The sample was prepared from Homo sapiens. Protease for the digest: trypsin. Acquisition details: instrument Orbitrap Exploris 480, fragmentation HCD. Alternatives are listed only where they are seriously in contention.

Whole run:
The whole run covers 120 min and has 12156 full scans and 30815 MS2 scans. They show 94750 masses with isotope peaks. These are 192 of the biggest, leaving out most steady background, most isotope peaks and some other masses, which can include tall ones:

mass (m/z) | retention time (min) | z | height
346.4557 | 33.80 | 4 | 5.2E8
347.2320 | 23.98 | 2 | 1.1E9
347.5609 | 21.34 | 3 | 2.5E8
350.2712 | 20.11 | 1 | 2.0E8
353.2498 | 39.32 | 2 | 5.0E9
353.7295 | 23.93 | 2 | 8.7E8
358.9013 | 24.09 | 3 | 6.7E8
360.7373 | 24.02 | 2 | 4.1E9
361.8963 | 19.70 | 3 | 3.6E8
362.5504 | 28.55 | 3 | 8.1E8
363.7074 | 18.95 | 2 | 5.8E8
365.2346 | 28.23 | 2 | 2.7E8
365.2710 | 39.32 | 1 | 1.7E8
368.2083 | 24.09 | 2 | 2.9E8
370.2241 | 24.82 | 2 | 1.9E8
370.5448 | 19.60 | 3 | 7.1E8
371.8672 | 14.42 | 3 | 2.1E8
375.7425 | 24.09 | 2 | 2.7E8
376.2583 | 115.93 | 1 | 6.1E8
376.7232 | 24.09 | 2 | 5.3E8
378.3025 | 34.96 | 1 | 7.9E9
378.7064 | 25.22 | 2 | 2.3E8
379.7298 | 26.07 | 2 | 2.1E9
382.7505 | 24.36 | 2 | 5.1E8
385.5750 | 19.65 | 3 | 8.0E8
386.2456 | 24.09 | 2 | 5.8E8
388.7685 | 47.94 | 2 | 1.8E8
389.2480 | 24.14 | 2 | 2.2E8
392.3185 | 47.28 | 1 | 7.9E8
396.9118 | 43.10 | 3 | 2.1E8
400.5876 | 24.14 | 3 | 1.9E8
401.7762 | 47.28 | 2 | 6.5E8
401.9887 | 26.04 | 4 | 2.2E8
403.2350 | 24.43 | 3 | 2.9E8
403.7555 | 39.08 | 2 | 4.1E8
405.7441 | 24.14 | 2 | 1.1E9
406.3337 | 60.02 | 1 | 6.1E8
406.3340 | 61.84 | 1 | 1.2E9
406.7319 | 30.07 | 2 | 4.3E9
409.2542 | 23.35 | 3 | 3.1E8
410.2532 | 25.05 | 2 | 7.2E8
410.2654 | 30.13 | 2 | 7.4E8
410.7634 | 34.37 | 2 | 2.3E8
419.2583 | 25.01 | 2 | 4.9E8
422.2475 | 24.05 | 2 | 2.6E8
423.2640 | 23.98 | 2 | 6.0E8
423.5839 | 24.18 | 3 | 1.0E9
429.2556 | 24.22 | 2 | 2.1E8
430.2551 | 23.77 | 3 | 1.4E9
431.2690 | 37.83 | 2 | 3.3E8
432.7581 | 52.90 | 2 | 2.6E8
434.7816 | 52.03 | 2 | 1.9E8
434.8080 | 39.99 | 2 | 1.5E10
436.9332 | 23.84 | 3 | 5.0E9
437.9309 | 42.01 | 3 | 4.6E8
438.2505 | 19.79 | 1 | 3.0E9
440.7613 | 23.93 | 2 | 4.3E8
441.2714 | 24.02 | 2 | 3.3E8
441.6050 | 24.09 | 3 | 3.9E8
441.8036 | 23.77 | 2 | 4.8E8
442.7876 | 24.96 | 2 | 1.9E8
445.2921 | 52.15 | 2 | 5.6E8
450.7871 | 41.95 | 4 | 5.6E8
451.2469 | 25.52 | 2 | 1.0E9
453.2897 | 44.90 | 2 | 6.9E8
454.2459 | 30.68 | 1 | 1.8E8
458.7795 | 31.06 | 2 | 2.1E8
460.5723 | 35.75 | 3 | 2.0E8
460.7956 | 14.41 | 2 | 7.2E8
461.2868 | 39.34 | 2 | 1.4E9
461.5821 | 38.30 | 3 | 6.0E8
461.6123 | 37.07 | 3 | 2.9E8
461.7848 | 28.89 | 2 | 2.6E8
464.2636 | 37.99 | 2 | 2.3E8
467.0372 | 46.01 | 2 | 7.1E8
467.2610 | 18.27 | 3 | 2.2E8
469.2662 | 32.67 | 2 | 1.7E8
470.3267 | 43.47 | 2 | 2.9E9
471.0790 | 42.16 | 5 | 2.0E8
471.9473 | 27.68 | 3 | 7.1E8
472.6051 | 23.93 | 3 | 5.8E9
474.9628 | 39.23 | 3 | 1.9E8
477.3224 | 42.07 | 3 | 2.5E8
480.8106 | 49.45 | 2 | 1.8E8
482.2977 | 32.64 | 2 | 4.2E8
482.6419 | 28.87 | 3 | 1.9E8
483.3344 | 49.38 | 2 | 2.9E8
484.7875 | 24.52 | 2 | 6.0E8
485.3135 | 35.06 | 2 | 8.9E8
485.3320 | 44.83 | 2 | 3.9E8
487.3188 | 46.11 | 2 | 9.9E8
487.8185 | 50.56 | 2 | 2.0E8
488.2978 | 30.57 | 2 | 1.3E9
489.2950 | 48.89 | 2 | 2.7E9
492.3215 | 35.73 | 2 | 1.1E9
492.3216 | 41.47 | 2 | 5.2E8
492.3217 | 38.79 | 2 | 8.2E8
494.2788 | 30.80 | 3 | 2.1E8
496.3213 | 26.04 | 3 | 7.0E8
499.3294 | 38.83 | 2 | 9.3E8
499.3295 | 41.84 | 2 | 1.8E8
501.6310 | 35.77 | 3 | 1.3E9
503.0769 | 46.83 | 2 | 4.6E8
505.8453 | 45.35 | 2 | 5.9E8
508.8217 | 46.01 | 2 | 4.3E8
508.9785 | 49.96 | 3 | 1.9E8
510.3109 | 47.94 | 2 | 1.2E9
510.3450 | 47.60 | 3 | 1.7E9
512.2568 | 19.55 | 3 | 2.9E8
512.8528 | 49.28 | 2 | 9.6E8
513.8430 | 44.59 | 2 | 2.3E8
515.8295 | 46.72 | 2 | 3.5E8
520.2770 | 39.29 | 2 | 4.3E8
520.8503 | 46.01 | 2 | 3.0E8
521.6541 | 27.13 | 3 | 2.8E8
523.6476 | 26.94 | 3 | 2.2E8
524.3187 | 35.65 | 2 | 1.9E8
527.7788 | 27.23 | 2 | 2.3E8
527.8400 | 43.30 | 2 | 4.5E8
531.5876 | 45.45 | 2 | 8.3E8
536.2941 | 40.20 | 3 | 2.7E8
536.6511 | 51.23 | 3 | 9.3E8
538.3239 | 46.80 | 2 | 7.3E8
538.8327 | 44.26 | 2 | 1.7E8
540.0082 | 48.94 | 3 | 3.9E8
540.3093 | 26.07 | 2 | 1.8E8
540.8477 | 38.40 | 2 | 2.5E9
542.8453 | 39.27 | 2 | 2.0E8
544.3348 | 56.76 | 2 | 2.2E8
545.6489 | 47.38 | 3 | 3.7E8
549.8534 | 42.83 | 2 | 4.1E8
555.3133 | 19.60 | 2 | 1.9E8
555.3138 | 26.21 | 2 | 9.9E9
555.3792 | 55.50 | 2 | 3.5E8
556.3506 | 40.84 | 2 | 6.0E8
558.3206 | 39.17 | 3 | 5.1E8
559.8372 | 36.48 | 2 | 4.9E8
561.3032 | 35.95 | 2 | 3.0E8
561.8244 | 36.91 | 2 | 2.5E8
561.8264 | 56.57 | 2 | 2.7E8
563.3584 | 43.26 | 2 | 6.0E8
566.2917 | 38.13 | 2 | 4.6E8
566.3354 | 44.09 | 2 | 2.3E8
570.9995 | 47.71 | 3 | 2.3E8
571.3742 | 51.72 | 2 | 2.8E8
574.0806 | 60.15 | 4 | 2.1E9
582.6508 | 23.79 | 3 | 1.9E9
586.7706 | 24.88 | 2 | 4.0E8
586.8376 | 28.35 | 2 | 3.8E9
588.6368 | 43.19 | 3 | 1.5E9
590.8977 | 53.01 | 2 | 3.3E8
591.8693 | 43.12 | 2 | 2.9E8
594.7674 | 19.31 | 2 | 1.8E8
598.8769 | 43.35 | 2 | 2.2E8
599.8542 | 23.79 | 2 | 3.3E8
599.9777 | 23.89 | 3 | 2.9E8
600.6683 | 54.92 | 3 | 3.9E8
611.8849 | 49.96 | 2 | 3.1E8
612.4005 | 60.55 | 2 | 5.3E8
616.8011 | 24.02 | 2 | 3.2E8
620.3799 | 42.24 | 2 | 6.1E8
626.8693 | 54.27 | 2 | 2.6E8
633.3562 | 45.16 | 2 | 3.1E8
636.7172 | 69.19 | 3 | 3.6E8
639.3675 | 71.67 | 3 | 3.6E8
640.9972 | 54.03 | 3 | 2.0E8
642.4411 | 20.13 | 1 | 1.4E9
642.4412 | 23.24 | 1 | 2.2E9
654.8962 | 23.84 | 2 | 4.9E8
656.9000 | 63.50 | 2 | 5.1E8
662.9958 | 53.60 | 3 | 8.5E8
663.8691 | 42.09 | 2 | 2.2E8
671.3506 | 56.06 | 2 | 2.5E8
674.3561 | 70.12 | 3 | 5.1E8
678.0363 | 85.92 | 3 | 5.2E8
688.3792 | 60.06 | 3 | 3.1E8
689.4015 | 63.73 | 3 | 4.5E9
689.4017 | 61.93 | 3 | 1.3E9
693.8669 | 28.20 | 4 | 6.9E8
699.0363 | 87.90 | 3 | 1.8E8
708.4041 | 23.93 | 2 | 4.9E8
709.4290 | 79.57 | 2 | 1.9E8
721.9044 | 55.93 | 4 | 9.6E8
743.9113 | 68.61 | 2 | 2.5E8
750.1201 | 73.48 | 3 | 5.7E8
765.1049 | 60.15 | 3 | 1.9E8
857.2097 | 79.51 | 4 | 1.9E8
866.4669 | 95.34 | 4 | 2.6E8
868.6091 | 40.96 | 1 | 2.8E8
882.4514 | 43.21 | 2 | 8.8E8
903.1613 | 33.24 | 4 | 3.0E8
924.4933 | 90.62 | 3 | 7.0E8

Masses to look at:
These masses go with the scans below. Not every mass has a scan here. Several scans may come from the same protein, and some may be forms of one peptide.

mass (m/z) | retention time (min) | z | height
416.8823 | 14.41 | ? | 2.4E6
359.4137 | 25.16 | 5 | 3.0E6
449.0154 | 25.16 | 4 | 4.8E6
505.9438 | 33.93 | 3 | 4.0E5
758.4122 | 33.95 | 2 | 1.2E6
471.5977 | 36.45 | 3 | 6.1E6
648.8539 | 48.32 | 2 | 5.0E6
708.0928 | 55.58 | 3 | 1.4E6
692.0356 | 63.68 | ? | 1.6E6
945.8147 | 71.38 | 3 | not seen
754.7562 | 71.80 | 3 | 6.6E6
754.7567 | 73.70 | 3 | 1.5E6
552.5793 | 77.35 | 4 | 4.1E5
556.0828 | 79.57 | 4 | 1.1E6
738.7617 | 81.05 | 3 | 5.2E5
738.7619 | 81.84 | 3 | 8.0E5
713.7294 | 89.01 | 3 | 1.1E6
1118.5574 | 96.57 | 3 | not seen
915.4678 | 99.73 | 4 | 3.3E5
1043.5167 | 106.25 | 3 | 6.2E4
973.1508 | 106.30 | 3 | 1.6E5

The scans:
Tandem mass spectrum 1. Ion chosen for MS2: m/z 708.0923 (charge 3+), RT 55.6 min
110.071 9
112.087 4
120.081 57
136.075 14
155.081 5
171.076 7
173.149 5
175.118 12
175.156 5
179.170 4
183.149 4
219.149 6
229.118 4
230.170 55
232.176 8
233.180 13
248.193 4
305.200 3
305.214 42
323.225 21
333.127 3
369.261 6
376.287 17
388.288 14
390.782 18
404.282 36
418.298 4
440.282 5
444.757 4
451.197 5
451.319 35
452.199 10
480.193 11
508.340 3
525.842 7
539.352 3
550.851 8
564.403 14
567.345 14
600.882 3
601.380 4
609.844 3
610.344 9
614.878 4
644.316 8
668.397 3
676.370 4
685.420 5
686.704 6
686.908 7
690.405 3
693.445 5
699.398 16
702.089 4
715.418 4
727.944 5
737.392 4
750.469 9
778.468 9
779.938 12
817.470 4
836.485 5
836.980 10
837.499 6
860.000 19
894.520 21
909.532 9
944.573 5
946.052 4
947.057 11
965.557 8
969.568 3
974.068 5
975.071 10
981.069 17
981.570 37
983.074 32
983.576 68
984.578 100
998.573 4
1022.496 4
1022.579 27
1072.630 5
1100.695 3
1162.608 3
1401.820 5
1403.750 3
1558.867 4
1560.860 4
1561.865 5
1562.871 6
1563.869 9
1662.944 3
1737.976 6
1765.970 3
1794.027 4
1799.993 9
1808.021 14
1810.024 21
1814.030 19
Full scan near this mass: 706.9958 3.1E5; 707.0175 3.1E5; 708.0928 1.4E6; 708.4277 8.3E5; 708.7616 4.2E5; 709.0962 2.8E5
Suggested sequence: (tmtpro)-VYTK(tmtpro)GAGSGELK(tmtpro)
P(correct): 99%
Runners-up: -
Peak annotations:
305.214 whole tag
404.282 b1
451.319 y1
1022.579 y8
894.520 y6
860.000 y11^2
376.287 a1
564.403 y2
136.075 immonium Y
567.345 b2
779.938 b10^2
750.469 y4
778.468 y10^2
965.557 y7
550.851 b4^2
686.908 b8^2
837.499 y5
727.944 y9^2
693.445 y3
836.485 b11^2
1558.867 b10
702.089 p-H2O^3
614.878 b6^2
715.418 b9^2
1100.695 b4
668.397 b3
539.352 a2

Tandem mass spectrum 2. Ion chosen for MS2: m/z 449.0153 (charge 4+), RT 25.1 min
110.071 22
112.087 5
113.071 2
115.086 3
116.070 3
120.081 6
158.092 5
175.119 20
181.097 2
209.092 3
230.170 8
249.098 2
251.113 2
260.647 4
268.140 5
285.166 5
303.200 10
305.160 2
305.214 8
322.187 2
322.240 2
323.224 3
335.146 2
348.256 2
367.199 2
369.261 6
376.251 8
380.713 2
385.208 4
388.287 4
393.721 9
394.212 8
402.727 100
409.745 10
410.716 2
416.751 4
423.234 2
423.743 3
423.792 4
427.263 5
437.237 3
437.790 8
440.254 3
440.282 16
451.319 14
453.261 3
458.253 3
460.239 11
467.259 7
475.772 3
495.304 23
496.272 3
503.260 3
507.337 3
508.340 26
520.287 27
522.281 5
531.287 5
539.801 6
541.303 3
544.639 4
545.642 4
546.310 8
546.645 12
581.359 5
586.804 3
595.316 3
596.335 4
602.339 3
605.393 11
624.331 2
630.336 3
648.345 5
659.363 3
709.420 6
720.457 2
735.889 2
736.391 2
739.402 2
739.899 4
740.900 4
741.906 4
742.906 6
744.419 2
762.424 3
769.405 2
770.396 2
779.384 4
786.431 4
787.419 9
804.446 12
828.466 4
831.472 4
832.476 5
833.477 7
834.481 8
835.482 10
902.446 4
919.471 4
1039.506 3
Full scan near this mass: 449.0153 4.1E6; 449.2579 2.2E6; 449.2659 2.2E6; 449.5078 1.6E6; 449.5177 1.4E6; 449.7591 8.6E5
Suggested sequence: (tmtpro)-K(tmtpro)HN(deam)QRPTFR
P(correct): 99%
Runners-up: -
Peak annotations:
402.727 y6^2
520.287 y4
495.304 b3^2
110.071 immonium H
175.119 y1
804.446 y6
460.239 y7^2
787.419 y6-NH3
393.721 y6-H2O^2
305.214 whole tag
394.212 y6-NH3^2
437.790 b2^2
369.261 b1^2
120.081 immonium F
112.087 immonium R-NH3
158.092 y1-NH3
285.166 int. QR
902.446 y7-NH3
919.471 y7
260.647 y4^2
786.431 y6-H2O
503.260 y4-NH3
1039.506 y8-NH3
659.363 y5-NH3
322.187 y2
423.234 y3
305.160 y2-NH3

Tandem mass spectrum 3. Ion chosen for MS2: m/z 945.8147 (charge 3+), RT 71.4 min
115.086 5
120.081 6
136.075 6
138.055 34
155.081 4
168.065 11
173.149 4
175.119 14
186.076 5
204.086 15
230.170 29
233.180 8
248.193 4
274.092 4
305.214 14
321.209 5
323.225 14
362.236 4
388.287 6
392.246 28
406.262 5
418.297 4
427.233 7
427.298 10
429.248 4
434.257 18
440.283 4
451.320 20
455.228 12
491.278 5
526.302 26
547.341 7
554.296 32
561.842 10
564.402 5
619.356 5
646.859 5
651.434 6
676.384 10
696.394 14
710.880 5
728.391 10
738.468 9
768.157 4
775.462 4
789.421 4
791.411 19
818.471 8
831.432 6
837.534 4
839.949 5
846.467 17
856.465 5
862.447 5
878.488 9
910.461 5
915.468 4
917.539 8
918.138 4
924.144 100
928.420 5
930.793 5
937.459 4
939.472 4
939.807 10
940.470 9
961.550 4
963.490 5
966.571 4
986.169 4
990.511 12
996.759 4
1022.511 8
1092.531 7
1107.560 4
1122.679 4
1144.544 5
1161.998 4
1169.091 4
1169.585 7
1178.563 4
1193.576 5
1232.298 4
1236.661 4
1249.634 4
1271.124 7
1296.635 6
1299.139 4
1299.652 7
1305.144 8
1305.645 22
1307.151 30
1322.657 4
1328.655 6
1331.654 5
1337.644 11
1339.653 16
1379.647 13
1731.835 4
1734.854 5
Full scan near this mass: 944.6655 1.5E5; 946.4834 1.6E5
Suggested sequence: (tmtpro)-ELEDATETADAM(ox)N(deam)REVSSLK(tmtpro) isolated at M+1
P(correct): 90%
Runners-up: -
Peak annotations:
924.144 p-CH4SO^3
451.320 y1
791.411 b4
434.257 b1
305.214 whole tag
696.394 y10-CH4SO^2
1379.647 b10
990.511 y16-CH4SO^2
676.384 b3
561.842 y7^2
728.391 y10^2
939.807 p-NH3^3
738.468 y4
1022.511 y16^2
547.341 b2
1092.531 b7
651.434 y3
963.490 b6
406.262 a1
1193.576 b8
862.447 b5
1144.544 y18^2
564.402 y2
619.356 y8^2
837.534 y5
939.472 p-H2O^3
966.571 y6
1122.679 y7

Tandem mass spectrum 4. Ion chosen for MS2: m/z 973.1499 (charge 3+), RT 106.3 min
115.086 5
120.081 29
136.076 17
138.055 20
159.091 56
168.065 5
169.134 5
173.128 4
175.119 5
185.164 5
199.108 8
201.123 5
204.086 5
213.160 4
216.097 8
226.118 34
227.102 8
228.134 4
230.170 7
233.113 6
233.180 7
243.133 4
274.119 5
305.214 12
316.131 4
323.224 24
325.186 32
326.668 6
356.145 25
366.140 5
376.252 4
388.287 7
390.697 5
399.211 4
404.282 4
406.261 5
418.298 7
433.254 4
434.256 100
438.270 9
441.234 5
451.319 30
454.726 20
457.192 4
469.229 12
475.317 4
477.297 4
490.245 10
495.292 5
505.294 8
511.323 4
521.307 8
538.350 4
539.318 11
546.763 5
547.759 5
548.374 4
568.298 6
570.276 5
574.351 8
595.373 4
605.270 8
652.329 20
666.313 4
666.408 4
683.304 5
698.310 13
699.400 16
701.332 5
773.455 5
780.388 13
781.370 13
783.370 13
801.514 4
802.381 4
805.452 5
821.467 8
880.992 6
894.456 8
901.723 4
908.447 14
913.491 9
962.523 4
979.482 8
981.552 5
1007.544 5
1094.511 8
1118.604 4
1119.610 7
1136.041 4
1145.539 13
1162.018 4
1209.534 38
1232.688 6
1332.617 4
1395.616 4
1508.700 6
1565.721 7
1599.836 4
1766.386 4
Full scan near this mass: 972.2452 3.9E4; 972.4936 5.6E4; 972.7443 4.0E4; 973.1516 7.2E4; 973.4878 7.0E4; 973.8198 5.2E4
Suggested sequence: (tmtpro)-EAM(ox)QQADDWLGIPQVITPEEIVD
P(correct): 99%
Runners-up: -
Peak annotations:
434.256 b1
159.091 immonium W
1209.534 b8
325.186 int. PQV
356.145 int. PEE
652.329 b3
908.447 b5
1145.539 b8-CH4SO
780.388 b4
305.214 whole tag
469.229 int. PEEI
539.318 int. PQVIT
438.270 int. IPQV
979.482 b6
505.294 b2
1094.511 b7
1565.721 b11
568.298 int. PEEIV
233.113 y2
1508.700 b10
701.332 y6
441.234 int. ITPE
406.261 a1
802.381 y7
1395.616 b9
457.192 int. TPEE
477.297 a2

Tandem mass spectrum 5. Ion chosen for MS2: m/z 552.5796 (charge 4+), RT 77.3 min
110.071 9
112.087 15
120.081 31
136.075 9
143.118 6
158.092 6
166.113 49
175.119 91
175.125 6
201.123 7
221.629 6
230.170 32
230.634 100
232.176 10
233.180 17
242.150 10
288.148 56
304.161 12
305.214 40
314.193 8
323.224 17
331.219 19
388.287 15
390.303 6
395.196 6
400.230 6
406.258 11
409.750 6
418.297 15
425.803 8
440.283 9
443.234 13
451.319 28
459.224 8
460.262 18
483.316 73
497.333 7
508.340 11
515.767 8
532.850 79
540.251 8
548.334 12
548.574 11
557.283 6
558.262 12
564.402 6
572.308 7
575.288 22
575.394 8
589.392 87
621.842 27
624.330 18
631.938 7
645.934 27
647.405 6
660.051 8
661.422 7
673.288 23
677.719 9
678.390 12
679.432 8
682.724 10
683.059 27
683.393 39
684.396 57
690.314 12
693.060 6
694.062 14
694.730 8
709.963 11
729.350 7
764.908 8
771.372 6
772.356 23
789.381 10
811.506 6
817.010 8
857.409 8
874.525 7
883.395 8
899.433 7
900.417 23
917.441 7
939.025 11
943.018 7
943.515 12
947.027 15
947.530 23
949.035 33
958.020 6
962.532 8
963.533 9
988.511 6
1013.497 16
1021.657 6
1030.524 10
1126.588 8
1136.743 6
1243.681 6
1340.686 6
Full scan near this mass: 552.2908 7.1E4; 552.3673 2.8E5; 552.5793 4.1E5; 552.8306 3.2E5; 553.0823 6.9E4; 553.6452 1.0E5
Suggested sequence: (tmtpro)-LK(tmtpro)DVLLQVDDERR
P(correct): 99%
Runners-up: -
Peak annotations:
230.634 y3^2
175.119 y1
589.392 b5^2
532.850 b4^2
483.316 b3^2
288.148 y4^2
166.113 y2^2
305.214 whole tag
645.934 b6^2
621.842 y10^2
900.417 y7-NH3
772.356 y6-NH3
673.288 y5-NH3
575.288 y4
331.219 y2
460.262 y3
1013.497 y8-NH3
112.087 immonium R-NH3
418.297 b1
443.234 y3-NH3
548.334 int. K(tmtpro)D
558.262 y4-NH3
690.314 y5
709.963 b7^2
1030.524 y8
242.150 int. LQ
789.381 y6
425.803 b2^2
515.767 y8^2
817.010 b9^2
1126.588 y9-NH3
314.193 y2-NH3
459.224 y7^2
874.525 b10^2
899.433 y7-H2O
917.441 y7
572.308 y9^2
221.629 y3-H2O^2
647.405 int. K(tmtpro)DV
390.303 a1
158.092 y1-NH3
771.372 y6-H2O
557.283 y4-H2O
395.196 y6^2
1340.686 y11-NH3

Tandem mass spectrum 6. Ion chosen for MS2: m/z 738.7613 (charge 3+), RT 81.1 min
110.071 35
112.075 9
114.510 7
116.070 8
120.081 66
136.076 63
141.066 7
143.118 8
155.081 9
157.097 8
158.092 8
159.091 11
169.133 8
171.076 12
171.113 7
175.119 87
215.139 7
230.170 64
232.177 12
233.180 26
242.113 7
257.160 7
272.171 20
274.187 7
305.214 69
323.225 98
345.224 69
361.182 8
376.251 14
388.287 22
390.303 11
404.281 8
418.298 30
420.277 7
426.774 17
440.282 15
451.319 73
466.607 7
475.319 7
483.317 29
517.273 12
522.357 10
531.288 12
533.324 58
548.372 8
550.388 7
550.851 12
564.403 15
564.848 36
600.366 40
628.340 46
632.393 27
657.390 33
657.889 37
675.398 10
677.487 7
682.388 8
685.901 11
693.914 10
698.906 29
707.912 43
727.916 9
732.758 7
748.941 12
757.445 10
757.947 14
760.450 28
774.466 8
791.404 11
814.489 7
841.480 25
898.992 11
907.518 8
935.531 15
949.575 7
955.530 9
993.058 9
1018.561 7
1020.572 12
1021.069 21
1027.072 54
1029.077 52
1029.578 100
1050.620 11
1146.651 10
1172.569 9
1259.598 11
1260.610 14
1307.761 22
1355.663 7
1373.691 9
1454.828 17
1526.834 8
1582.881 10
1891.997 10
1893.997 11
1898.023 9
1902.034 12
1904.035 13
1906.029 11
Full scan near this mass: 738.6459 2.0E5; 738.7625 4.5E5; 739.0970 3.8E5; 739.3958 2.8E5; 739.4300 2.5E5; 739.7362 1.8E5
Suggested sequence: (tmtpro)-LDVQFSGLTK(tmtpro)GDAVR
P(correct): 99%
Runners-up: -
Peak annotations:
175.119 y1
345.224 y3
305.214 whole tag
120.081 immonium F
533.324 b2
418.298 b1
760.450 b4
632.393 b3
841.480 y13^2
1307.761 y10
1454.828 y11
935.531 b12^2
517.273 y5
390.303 a1
898.992 y14^2
1050.620 y7
1146.651 b8-H2O
1582.881 y12
727.916 y11^2
158.092 y1-NH3
907.518 b5
949.575 y6
257.160 y2-NH3
274.187 y2
732.758 p-H2O^3

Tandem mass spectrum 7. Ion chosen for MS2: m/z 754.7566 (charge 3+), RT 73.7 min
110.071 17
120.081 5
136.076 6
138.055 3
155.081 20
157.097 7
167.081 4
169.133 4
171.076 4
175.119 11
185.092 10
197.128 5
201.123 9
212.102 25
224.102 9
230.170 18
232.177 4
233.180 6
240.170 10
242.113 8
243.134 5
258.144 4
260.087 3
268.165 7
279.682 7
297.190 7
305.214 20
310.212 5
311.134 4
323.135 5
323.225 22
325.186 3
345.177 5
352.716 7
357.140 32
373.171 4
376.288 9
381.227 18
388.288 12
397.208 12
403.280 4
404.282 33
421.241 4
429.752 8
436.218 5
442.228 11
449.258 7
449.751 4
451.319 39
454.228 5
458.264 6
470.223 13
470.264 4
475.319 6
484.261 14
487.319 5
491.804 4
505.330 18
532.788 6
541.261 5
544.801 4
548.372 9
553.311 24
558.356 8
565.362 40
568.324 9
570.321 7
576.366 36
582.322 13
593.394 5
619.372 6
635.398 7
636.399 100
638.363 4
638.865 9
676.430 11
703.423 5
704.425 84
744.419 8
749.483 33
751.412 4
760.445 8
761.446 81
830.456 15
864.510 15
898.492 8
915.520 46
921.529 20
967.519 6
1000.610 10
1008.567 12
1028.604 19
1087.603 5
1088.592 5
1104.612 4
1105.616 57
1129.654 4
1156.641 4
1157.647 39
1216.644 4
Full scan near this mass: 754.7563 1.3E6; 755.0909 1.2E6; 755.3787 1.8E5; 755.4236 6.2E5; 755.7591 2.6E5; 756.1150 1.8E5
Suggested sequence: (tmtpro)-VTAQGPGLEPSGN(deam)IANK(tmtpro)
P(correct): 99%
Runners-up: -
Peak annotations:
636.399 y3
704.425 b4
761.446 b5
1105.616 y8
915.520 b7
565.362 y2
1157.647 b9
451.319 y1
576.366 b3
749.483 y4
404.282 b1
357.140 int. PSGN(deam)
212.102 int. GPG
553.311 y8^2
305.214 whole tag
921.529 y6
155.081 int. GP
1028.604 b8
505.330 b2
864.510 y5
470.223 int. PSGN(deam)I
397.208 int. PGLE
1008.567 y7
676.430 a4
1000.610 a8
185.092 int. PS
376.288 a1
548.372 a3
224.102 int. PSG-H2O
242.113 int. PSG
558.356 b3-H2O
744.419 b5-NH3
898.492 b7-NH3
157.097 int. PS-CO
268.165 int. PGL
619.372 y3-NH3
243.134 int. LE
487.319 b2-H2O
1088.592 y8-NH3
541.261 int. PSGN(deam)IA
1087.603 y8-H2O
1129.654 a9
167.081 int. PS-H2O
751.412 y12^2
373.171 int. SGN(deam)I
1216.644 y9-H2O
544.801 y8-NH3^2
325.186 int. GPGL
260.087 int. SGN(deam)

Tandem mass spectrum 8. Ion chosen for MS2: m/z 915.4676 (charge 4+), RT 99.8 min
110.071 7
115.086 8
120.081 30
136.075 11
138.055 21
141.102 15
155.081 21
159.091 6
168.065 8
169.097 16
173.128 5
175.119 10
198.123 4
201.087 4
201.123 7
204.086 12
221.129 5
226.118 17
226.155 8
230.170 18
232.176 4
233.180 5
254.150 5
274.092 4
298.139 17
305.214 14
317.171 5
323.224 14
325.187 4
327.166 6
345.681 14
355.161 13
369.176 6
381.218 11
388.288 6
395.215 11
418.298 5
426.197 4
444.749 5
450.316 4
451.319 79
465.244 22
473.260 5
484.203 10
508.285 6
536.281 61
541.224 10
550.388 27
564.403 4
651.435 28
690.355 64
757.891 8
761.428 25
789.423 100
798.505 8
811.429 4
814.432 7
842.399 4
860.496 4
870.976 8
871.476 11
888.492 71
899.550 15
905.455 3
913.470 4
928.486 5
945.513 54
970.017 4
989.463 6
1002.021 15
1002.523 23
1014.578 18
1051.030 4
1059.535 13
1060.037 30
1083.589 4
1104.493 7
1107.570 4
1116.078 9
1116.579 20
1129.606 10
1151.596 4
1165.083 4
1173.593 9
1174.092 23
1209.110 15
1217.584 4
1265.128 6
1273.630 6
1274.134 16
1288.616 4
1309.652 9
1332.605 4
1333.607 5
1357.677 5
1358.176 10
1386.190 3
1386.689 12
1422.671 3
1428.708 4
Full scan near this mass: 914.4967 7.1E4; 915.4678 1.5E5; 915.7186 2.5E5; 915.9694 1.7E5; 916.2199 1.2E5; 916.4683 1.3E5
Suggested sequence: (tmtpro)-C(cam)APGVVGPAEADIDFDIIRNDN(deam)DTFTVK(tmtpro)
P(correct): 85%
Runners-up: -
Peak annotations:
789.423 b5
451.319 y1
888.492 b6
690.355 b4
536.281 b2
945.513 b7
120.081 immonium F
1060.037 y15^2 13C
651.435 y3
550.388 y2
761.428 a5
1002.523 y14^2 13C
1174.092 y17^2 13C
465.244 b1
155.081 int. PG
1116.579 y16^2 13C
1014.578 y6
226.118 int. APG
298.139 int. PAE
169.097 int. AP
1274.134 y19^2 13C
1209.110 y18^2
899.550 y5
141.102 int. AP-CO
1002.021 y14^2
305.214 whole tag
1059.535 y15^2
355.161 int. GPAE
871.476 y12^2 13C
1358.176 y21^2 13C
1129.606 y7
484.203 int. PAEAD
1173.593 y17^2
1116.078 y16^2
870.976 y12^2
757.891 y10^2
798.505 y4
814.432 y11^2
201.123 int. TV
369.176 int. PAEA
508.285 a2
1273.630 y19^2
1265.128 y19-NH3^2
928.486 y13^2
254.150 int. PGV
173.128 int. TV-CO
1357.677 y21^2
860.496 a6
1051.030 y15-NH3^2
201.087 int. AE
1107.570 y16-NH3^2
1165.083 y17-NH3^2
1428.708 b12
325.187 int. APGV
905.455 y21^3
1422.671 b24-NH3^2
1386.190 y22^2

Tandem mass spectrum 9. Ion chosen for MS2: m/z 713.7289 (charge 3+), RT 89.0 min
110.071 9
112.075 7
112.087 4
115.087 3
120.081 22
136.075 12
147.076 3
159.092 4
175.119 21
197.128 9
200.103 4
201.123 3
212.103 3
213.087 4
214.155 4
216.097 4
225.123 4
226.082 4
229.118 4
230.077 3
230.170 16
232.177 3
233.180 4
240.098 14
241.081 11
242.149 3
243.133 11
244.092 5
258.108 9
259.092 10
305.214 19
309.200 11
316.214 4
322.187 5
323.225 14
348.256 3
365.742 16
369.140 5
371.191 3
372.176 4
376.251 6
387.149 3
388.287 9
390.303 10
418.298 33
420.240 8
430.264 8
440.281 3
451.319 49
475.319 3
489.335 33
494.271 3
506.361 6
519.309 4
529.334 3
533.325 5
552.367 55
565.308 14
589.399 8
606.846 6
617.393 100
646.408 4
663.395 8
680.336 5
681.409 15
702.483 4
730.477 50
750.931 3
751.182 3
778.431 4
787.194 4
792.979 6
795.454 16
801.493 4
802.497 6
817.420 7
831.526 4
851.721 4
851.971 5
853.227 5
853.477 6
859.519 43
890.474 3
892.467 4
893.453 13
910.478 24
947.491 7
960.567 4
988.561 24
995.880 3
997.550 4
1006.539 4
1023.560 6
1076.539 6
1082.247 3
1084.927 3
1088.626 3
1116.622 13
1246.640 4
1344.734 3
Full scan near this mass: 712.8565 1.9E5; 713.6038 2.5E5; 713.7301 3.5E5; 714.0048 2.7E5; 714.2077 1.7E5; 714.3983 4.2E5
Suggested sequence: (tmtpro)-IAQLEEQLDNETK(tmtpro)
P(correct): 99%
Runners-up: -
Peak annotations:
617.393 b3
552.367 y2
730.477 b4
451.319 y1
859.519 b5
489.335 b2
418.298 b1
910.478 y5
988.561 b6
305.214 whole tag
795.454 y4
681.409 y3
240.098 int. EQ-H2O
893.453 y5-NH3
1116.622 b7
241.081 int. EE-H2O
243.133 int. LE
390.303 a1
259.092 int. EE
258.108 int. EQ
663.395 y3-H2O
589.399 a3
817.420 y11-NH3^2
1023.560 y6
369.140 int. EEQ-H2O
244.092 int. NE
831.526 a5
702.483 a4
216.097 int. NE-CO
960.567 a6
226.082 int. NE-H2O
892.467 y5-H2O
214.155 int. QL-CO
225.123 int. LE-H2O
229.118 int. LD
372.176 int. LEE
778.431 y4-NH3
1006.539 y6-NH3
200.103 int. AQ
1344.734 b9
1088.626 a7
230.077 int. DN
371.191 int. QLE
201.123 int. LD-CO
387.149 int. EEQ
242.149 int. QL

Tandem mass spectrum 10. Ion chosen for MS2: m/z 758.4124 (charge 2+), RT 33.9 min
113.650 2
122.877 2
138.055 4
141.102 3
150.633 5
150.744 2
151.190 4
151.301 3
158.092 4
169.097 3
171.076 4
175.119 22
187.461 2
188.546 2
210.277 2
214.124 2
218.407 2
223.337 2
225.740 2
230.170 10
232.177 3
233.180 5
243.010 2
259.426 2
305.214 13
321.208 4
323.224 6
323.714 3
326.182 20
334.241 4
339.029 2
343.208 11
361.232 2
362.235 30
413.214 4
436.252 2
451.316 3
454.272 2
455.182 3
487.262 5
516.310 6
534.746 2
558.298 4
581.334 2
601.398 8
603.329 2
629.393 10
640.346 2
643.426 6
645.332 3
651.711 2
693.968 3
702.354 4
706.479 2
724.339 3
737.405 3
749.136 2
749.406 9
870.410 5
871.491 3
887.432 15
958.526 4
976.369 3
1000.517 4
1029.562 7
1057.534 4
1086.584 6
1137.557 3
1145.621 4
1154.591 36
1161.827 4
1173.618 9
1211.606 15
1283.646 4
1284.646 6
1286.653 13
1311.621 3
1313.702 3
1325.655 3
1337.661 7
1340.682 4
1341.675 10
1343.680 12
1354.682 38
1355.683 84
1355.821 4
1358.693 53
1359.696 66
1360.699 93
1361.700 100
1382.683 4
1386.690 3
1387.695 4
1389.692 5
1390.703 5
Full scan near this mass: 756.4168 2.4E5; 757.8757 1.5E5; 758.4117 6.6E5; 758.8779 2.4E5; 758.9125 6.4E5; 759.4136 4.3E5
Suggested sequence: (tmtpro)-GPGLQGGSAGSPAR
P(correct): 99%
Runners-up: -
Peak annotations:
1154.591 y13
362.235 b1
175.119 y1
326.182 y3-NH3
887.432 y10
305.214 whole tag
343.208 y3
629.393 b4
1173.618 b11
749.406 p-H2O^2
601.398 a4
1029.562 b9
1086.584 b10
516.310 b3
870.410 y10-NH3
487.262 y5
1057.534 y12
958.526 b8
1000.517 y11
413.214 y4-NH3
158.092 y1-NH3
1145.621 a11
702.354 y8
558.298 y6
334.241 a1
645.332 y7
1137.557 y13-NH3
871.491 b7

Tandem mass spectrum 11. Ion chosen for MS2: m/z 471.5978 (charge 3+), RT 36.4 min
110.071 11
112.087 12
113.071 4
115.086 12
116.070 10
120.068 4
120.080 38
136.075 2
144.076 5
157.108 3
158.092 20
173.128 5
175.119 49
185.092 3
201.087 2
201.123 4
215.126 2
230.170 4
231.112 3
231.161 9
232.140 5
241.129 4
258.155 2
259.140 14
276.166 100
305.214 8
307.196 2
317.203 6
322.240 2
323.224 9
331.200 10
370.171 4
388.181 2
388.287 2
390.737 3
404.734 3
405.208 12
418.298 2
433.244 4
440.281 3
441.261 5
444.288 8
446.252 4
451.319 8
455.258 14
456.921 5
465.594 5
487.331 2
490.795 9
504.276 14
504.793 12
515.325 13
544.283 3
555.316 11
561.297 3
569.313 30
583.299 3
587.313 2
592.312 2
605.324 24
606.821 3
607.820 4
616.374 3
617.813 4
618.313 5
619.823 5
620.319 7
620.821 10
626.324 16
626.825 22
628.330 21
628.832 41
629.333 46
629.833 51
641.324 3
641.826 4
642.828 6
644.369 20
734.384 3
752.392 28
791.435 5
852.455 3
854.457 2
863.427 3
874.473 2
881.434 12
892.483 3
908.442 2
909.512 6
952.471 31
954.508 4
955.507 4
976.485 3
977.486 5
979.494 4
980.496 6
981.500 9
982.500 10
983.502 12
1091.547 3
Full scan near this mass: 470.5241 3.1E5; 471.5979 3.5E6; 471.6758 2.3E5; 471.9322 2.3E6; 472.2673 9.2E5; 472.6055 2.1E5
Suggested sequence: (tmtpro)-RAEFTVETR
P(correct): 99%
Runners-up: -
Peak annotations:
276.166 y2
175.119 y1
120.080 immonium F
952.471 y8
569.313 b7^2
752.392 y6
605.324 y5
158.092 y1-NH3
644.369 b3-NH3
455.258 b5^2
259.140 y2-NH3
504.276 y4
515.325 b2-NH3
881.434 y7
405.208 y3
112.087 immonium R-NH3
504.793 b6^2
331.200 b3^2
231.161 b1^2
305.214 whole tag
909.512 b5
173.128 int. TV-CO
791.435 b4-NH3
465.594 p-H2O^3
446.252 b5-H2O^2
201.123 int. TV
863.427 y7-H2O
404.734 b4^2
157.108 y1-H2O
734.384 y6-H2O
892.483 b5-NH3
258.155 y2-H2O
587.313 y5-H2O
201.087 int. AE
388.181 y3-NH3

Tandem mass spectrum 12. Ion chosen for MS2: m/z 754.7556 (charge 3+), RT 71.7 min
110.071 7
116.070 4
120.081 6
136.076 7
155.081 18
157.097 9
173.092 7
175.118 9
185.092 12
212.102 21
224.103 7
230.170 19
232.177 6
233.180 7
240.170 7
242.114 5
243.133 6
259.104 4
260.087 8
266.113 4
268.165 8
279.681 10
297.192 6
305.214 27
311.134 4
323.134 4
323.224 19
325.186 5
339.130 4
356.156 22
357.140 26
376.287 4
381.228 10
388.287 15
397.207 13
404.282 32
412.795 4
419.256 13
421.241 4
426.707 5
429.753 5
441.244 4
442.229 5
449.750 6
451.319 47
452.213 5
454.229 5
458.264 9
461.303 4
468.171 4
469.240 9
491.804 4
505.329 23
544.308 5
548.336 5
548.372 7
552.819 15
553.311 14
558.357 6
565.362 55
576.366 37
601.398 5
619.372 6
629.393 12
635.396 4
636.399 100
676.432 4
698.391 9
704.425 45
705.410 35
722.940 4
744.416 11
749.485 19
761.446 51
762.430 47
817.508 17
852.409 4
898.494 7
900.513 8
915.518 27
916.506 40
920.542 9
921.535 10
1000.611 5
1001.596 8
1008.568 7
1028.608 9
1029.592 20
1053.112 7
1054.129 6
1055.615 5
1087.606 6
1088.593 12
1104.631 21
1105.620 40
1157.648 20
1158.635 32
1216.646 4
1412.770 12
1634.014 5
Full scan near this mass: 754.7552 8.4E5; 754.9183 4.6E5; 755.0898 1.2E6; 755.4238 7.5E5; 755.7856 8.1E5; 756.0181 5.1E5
Same precursor as scan 7, but 2 min earlier. The peaks in common include scan 7's y1, y2, y3, y4, y6, y7, y8 and y8^2.
Suggested sequence: (tmtpro)-VTAQGPGLEPSGN(deam)IANK(tmtpro)
P(correct): 95%
Runners-up: -
Peak annotations:
636.399 y3
565.362 y2
761.446 b5
451.319 y1
704.425 b4
1105.620 y8
576.366 b3
404.282 b1
305.214 whole tag
915.518 b7
357.140 int. PSGN(deam)
505.329 b2
212.102 int. GPG
1157.648 b9
749.485 y4
155.081 int. GP
553.311 y8^2
397.207 int. PGLE
1088.593 y8-NH3
185.092 int. PS
744.416 b5-NH3
921.535 y6
157.097 int. PS-CO
1028.608 b8
260.087 int. SGN(deam)
268.165 int. PGL
173.092 int. TA
898.494 b7-NH3
548.372 a3
224.103 int. PSG-H2O
1008.568 y7
1087.606 y8-H2O
558.357 b3-H2O
243.133 int. LE
619.372 y3-NH3
548.336 y2-NH3
242.114 int. PSG
544.308 y8-H2O^2
1000.611 a8
325.186 int. GPGL
376.287 a1
1216.646 y9-H2O
676.432 a4

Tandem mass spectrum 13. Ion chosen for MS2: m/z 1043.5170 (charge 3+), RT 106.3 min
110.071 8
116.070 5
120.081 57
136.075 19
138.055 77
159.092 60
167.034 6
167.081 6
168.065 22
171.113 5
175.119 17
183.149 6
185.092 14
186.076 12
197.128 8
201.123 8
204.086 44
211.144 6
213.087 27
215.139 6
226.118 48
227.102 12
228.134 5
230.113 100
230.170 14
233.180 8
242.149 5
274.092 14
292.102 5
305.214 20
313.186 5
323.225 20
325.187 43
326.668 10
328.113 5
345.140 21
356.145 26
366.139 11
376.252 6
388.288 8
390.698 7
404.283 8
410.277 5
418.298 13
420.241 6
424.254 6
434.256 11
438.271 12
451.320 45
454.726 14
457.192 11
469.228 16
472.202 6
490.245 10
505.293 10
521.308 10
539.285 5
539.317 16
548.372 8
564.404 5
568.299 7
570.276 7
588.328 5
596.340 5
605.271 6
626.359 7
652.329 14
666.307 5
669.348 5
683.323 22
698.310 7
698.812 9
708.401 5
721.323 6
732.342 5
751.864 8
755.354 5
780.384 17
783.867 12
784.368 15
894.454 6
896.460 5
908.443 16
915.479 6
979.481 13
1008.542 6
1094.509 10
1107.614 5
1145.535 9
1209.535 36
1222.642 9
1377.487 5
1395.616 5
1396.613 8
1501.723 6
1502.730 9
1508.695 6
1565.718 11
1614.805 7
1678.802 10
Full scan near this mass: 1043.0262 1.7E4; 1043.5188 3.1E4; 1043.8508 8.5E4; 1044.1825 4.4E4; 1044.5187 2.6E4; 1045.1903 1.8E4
Relative to scan 4, the neutral mass is about 211.10 Da heavier. Shared peaks include that scan's b4, b5, b6, b7, b8, b9, b10 and b11.
Suggested sequence: (tmtpro)-EAM(ox)QQADDWLGIPQVITPEEIVDPN
P(correct): 99%
Runners-up: -
Peak annotations:
230.113 y2
159.092 immonium W
325.187 int. PQV
1209.535 b8
213.087 y2-NH3
356.145 int. PEE
683.323 int. PEEIVD
345.140 y3
305.214 whole tag
780.384 b4
908.443 b5
539.317 int. PQVIT
469.228 int. PEEI
652.329 b3
979.481 b6
438.271 int. IPQV
434.256 b1
1565.718 b11
457.192 int. TPEE
505.293 b2
1094.509 b7
1678.802 b12
1145.535 b8-CH4SO
1502.730 b11-CH4SO 13C
1396.613 b9 13C
568.299 int. PEEIV
1614.805 b12-CH4SO
1501.723 b11-CH4SO
915.479 b6-CH4SO
1508.695 b10
1395.616 b9
539.285 y5-H2O
328.113 y3-NH3
588.328 b3-CH4SO

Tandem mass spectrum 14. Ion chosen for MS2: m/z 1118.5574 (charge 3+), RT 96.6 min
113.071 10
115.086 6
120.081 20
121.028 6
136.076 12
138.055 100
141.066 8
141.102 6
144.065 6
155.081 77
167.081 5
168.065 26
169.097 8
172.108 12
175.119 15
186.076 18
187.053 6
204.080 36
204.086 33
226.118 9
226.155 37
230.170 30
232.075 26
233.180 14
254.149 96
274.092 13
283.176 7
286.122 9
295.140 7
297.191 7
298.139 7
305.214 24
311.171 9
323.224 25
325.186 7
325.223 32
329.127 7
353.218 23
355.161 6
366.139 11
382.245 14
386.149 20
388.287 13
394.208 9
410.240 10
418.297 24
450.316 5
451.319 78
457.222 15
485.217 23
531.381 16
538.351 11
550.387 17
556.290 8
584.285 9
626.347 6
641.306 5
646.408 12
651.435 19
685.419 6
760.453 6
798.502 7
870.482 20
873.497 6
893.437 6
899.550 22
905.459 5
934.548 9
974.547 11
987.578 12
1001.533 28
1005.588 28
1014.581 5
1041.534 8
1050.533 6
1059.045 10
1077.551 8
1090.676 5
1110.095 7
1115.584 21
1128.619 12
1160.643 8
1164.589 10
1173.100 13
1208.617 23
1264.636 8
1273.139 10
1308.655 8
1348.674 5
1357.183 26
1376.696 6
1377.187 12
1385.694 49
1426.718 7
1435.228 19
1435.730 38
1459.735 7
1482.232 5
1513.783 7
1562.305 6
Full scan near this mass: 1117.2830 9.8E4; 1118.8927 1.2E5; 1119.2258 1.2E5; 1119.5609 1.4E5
Against scan 8, this peptide measures about 305.19 Da lighter. Shared peaks include scan 8's y1, y2, y3, y4, y5 and y6.
Suggested sequence: C(cam)APGVVGPAEADIDFDIIRNDNDTFTVK(tmtpro)
P(correct): 99%
Runners-up: -
Peak annotations:
254.149 int. PGV
451.319 y1
1385.694 y22^2
1435.730 y23^2 13C
204.080 a2
1001.533 y14^2
232.075 b2
1357.183 y21^2
305.214 whole tag
1208.617 y18^2
353.218 int. PGVV
485.217 b5
899.550 y5
1115.584 y16^2
386.149 b4
870.482 y12^2
120.081 immonium F
651.435 y3
1435.228 y23^2
550.387 y2
457.222 a5
1173.100 y17^2
1377.187 y22-NH3^2
1128.619 y7
1273.139 y19^2
410.240 int. PGVVG
1059.045 y15^2
1164.589 y17-NH3^2
584.285 b6
226.118 int. APG
1041.534 y26^3
1264.636 y19-NH3^2
1308.655 y20^2
556.290 a6
325.186 int. APGV
798.502 y4
1513.783 y10
329.127 b3
298.139 int. PAE
1426.718 y23-NH3^2
1376.696 y22-H2O^2
355.161 int. GPAE
1050.533 y15-NH3^2
1014.581 y6
641.306 b7
1348.674 y21-NH3^2

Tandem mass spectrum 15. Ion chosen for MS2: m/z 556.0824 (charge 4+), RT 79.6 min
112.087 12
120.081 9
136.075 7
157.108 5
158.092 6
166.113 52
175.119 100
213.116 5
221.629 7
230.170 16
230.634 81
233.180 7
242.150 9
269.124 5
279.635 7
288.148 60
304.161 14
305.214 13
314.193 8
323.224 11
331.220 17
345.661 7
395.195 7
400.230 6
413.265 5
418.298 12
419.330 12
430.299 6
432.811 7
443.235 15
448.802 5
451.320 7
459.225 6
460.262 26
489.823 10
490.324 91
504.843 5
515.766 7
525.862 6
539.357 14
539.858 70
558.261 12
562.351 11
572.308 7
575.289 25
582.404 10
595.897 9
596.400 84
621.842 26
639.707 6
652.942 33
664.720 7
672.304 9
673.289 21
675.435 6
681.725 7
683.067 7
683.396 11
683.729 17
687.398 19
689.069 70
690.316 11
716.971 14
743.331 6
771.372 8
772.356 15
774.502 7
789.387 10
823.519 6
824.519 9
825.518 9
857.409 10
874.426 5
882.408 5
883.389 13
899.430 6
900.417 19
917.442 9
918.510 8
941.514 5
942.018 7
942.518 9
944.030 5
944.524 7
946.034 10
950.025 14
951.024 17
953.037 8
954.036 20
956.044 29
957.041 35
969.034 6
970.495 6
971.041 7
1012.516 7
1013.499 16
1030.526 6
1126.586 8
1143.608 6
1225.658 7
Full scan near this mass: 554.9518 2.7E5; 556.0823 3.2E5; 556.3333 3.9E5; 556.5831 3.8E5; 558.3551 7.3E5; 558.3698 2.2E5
Suggested sequence: none found

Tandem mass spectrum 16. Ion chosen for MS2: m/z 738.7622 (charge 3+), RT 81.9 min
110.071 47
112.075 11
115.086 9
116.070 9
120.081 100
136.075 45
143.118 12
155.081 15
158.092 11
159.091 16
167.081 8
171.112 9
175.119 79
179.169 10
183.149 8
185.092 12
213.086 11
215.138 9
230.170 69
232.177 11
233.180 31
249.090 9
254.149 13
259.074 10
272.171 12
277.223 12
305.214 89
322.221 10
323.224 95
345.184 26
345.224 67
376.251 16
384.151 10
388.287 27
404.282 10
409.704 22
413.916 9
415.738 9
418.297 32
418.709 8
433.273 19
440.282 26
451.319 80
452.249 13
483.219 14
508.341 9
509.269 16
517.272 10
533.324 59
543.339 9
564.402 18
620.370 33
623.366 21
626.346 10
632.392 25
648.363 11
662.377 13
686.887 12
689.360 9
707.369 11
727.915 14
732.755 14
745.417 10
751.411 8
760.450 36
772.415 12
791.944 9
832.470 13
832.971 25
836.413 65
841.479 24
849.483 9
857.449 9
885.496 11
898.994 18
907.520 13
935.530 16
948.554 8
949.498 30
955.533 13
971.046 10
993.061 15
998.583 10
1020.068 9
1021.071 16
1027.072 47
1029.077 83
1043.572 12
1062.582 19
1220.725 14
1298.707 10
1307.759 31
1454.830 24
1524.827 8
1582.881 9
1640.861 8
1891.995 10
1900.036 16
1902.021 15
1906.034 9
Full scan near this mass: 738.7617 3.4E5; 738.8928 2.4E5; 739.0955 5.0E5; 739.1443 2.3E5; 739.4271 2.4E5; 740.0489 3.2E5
The same precursor as scan 6. Shared peaks include scan 6's y3, y5, y10, y11, y11^2, y12, y13^2 and y14^2.
Suggested sequence: (tmtpro)-LDVQFSGLTK(tmtpro)GDAVR
P(correct): 99%
Runners-up: -
Peak annotations:
120.081 immonium F
305.214 whole tag
175.119 y1
345.224 y3
533.324 b2
760.450 b4
418.297 b1
1307.759 y10
832.971 y13-NH3^2
632.392 b3
841.479 y13^2
1454.830 y11
898.994 y14^2
935.530 b12^2
1220.725 y9
732.755 p-H2O^3
727.915 y11^2
907.520 b5
832.470 y13-H2O^2
158.092 y1-NH3
517.272 y5
971.046 b13^2
791.944 y12^2
1582.881 y12

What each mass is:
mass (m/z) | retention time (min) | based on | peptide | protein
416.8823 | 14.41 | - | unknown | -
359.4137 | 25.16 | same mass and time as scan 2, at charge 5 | (tmtpro)-K(tmtpro)HN(deam)QRPTFR | FLNA
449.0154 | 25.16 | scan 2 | (tmtpro)-K(tmtpro)HN(deam)QRPTFR | FLNA
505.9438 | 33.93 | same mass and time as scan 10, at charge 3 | (tmtpro)-GPGLQGGSAGSPAR | FLNA
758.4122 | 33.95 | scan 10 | (tmtpro)-GPGLQGGSAGSPAR | FLNA
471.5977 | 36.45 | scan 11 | (tmtpro)-RAEFTVETR | FLNA
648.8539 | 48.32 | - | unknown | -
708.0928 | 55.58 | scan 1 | (tmtpro)-VYTK(tmtpro)GAGSGELK(tmtpro) | FLNA
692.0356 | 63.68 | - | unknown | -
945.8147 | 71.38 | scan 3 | (tmtpro)-ELEDATETADAM(ox)N(deam)REVSSLK(tmtpro) isolated at M+1 | MYH9
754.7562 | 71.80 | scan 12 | (tmtpro)-VTAQGPGLEPSGN(deam)IANK(tmtpro) | FLNA
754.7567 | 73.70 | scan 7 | (tmtpro)-VTAQGPGLEPSGN(deam)IANK(tmtpro) | FLNA
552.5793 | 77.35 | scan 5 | (tmtpro)-LK(tmtpro)DVLLQVDDERR | MYH9
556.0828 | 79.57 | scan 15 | unknown | -
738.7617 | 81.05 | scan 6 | (tmtpro)-LDVQFSGLTK(tmtpro)GDAVR | FLNA
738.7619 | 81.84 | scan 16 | (tmtpro)-LDVQFSGLTK(tmtpro)GDAVR | FLNA
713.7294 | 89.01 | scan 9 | (tmtpro)-IAQLEEQLDNETK(tmtpro) | MYH9
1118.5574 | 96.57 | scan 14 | C(cam)APGVVGPAEADIDFDIIRNDNDTFTVK(tmtpro) | FLNA
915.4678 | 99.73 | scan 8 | (tmtpro)-C(cam)APGVVGPAEADIDFDIIRNDN(deam)DTFTVK(tmtpro) | FLNA
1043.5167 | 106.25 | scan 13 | (tmtpro)-EAM(ox)QQADDWLGIPQVITPEEIVDPN | FLNA
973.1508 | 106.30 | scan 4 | (tmtpro)-EAM(ox)QQADDWLGIPQVITPEEIVD | FLNA

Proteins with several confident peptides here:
- Scans 1, 2, 4, 6, 7, 8, 10, 11, 12, 13, 14 and 16: 9 peptides of Filamin-A (FLNA, P21333). These scans cover residues 92-100, 227-251, 301-309, 384-400, 505-516, 810-837, 907-921 and 1074-1087 of its 2647 residues.
- Scans 3, 5 and 9: 3 peptides of Myosin-9 (MYH9, P35579). These scans cover residues 1816-1828, 1844-1856 and 1899-1918 of its 1960 residues.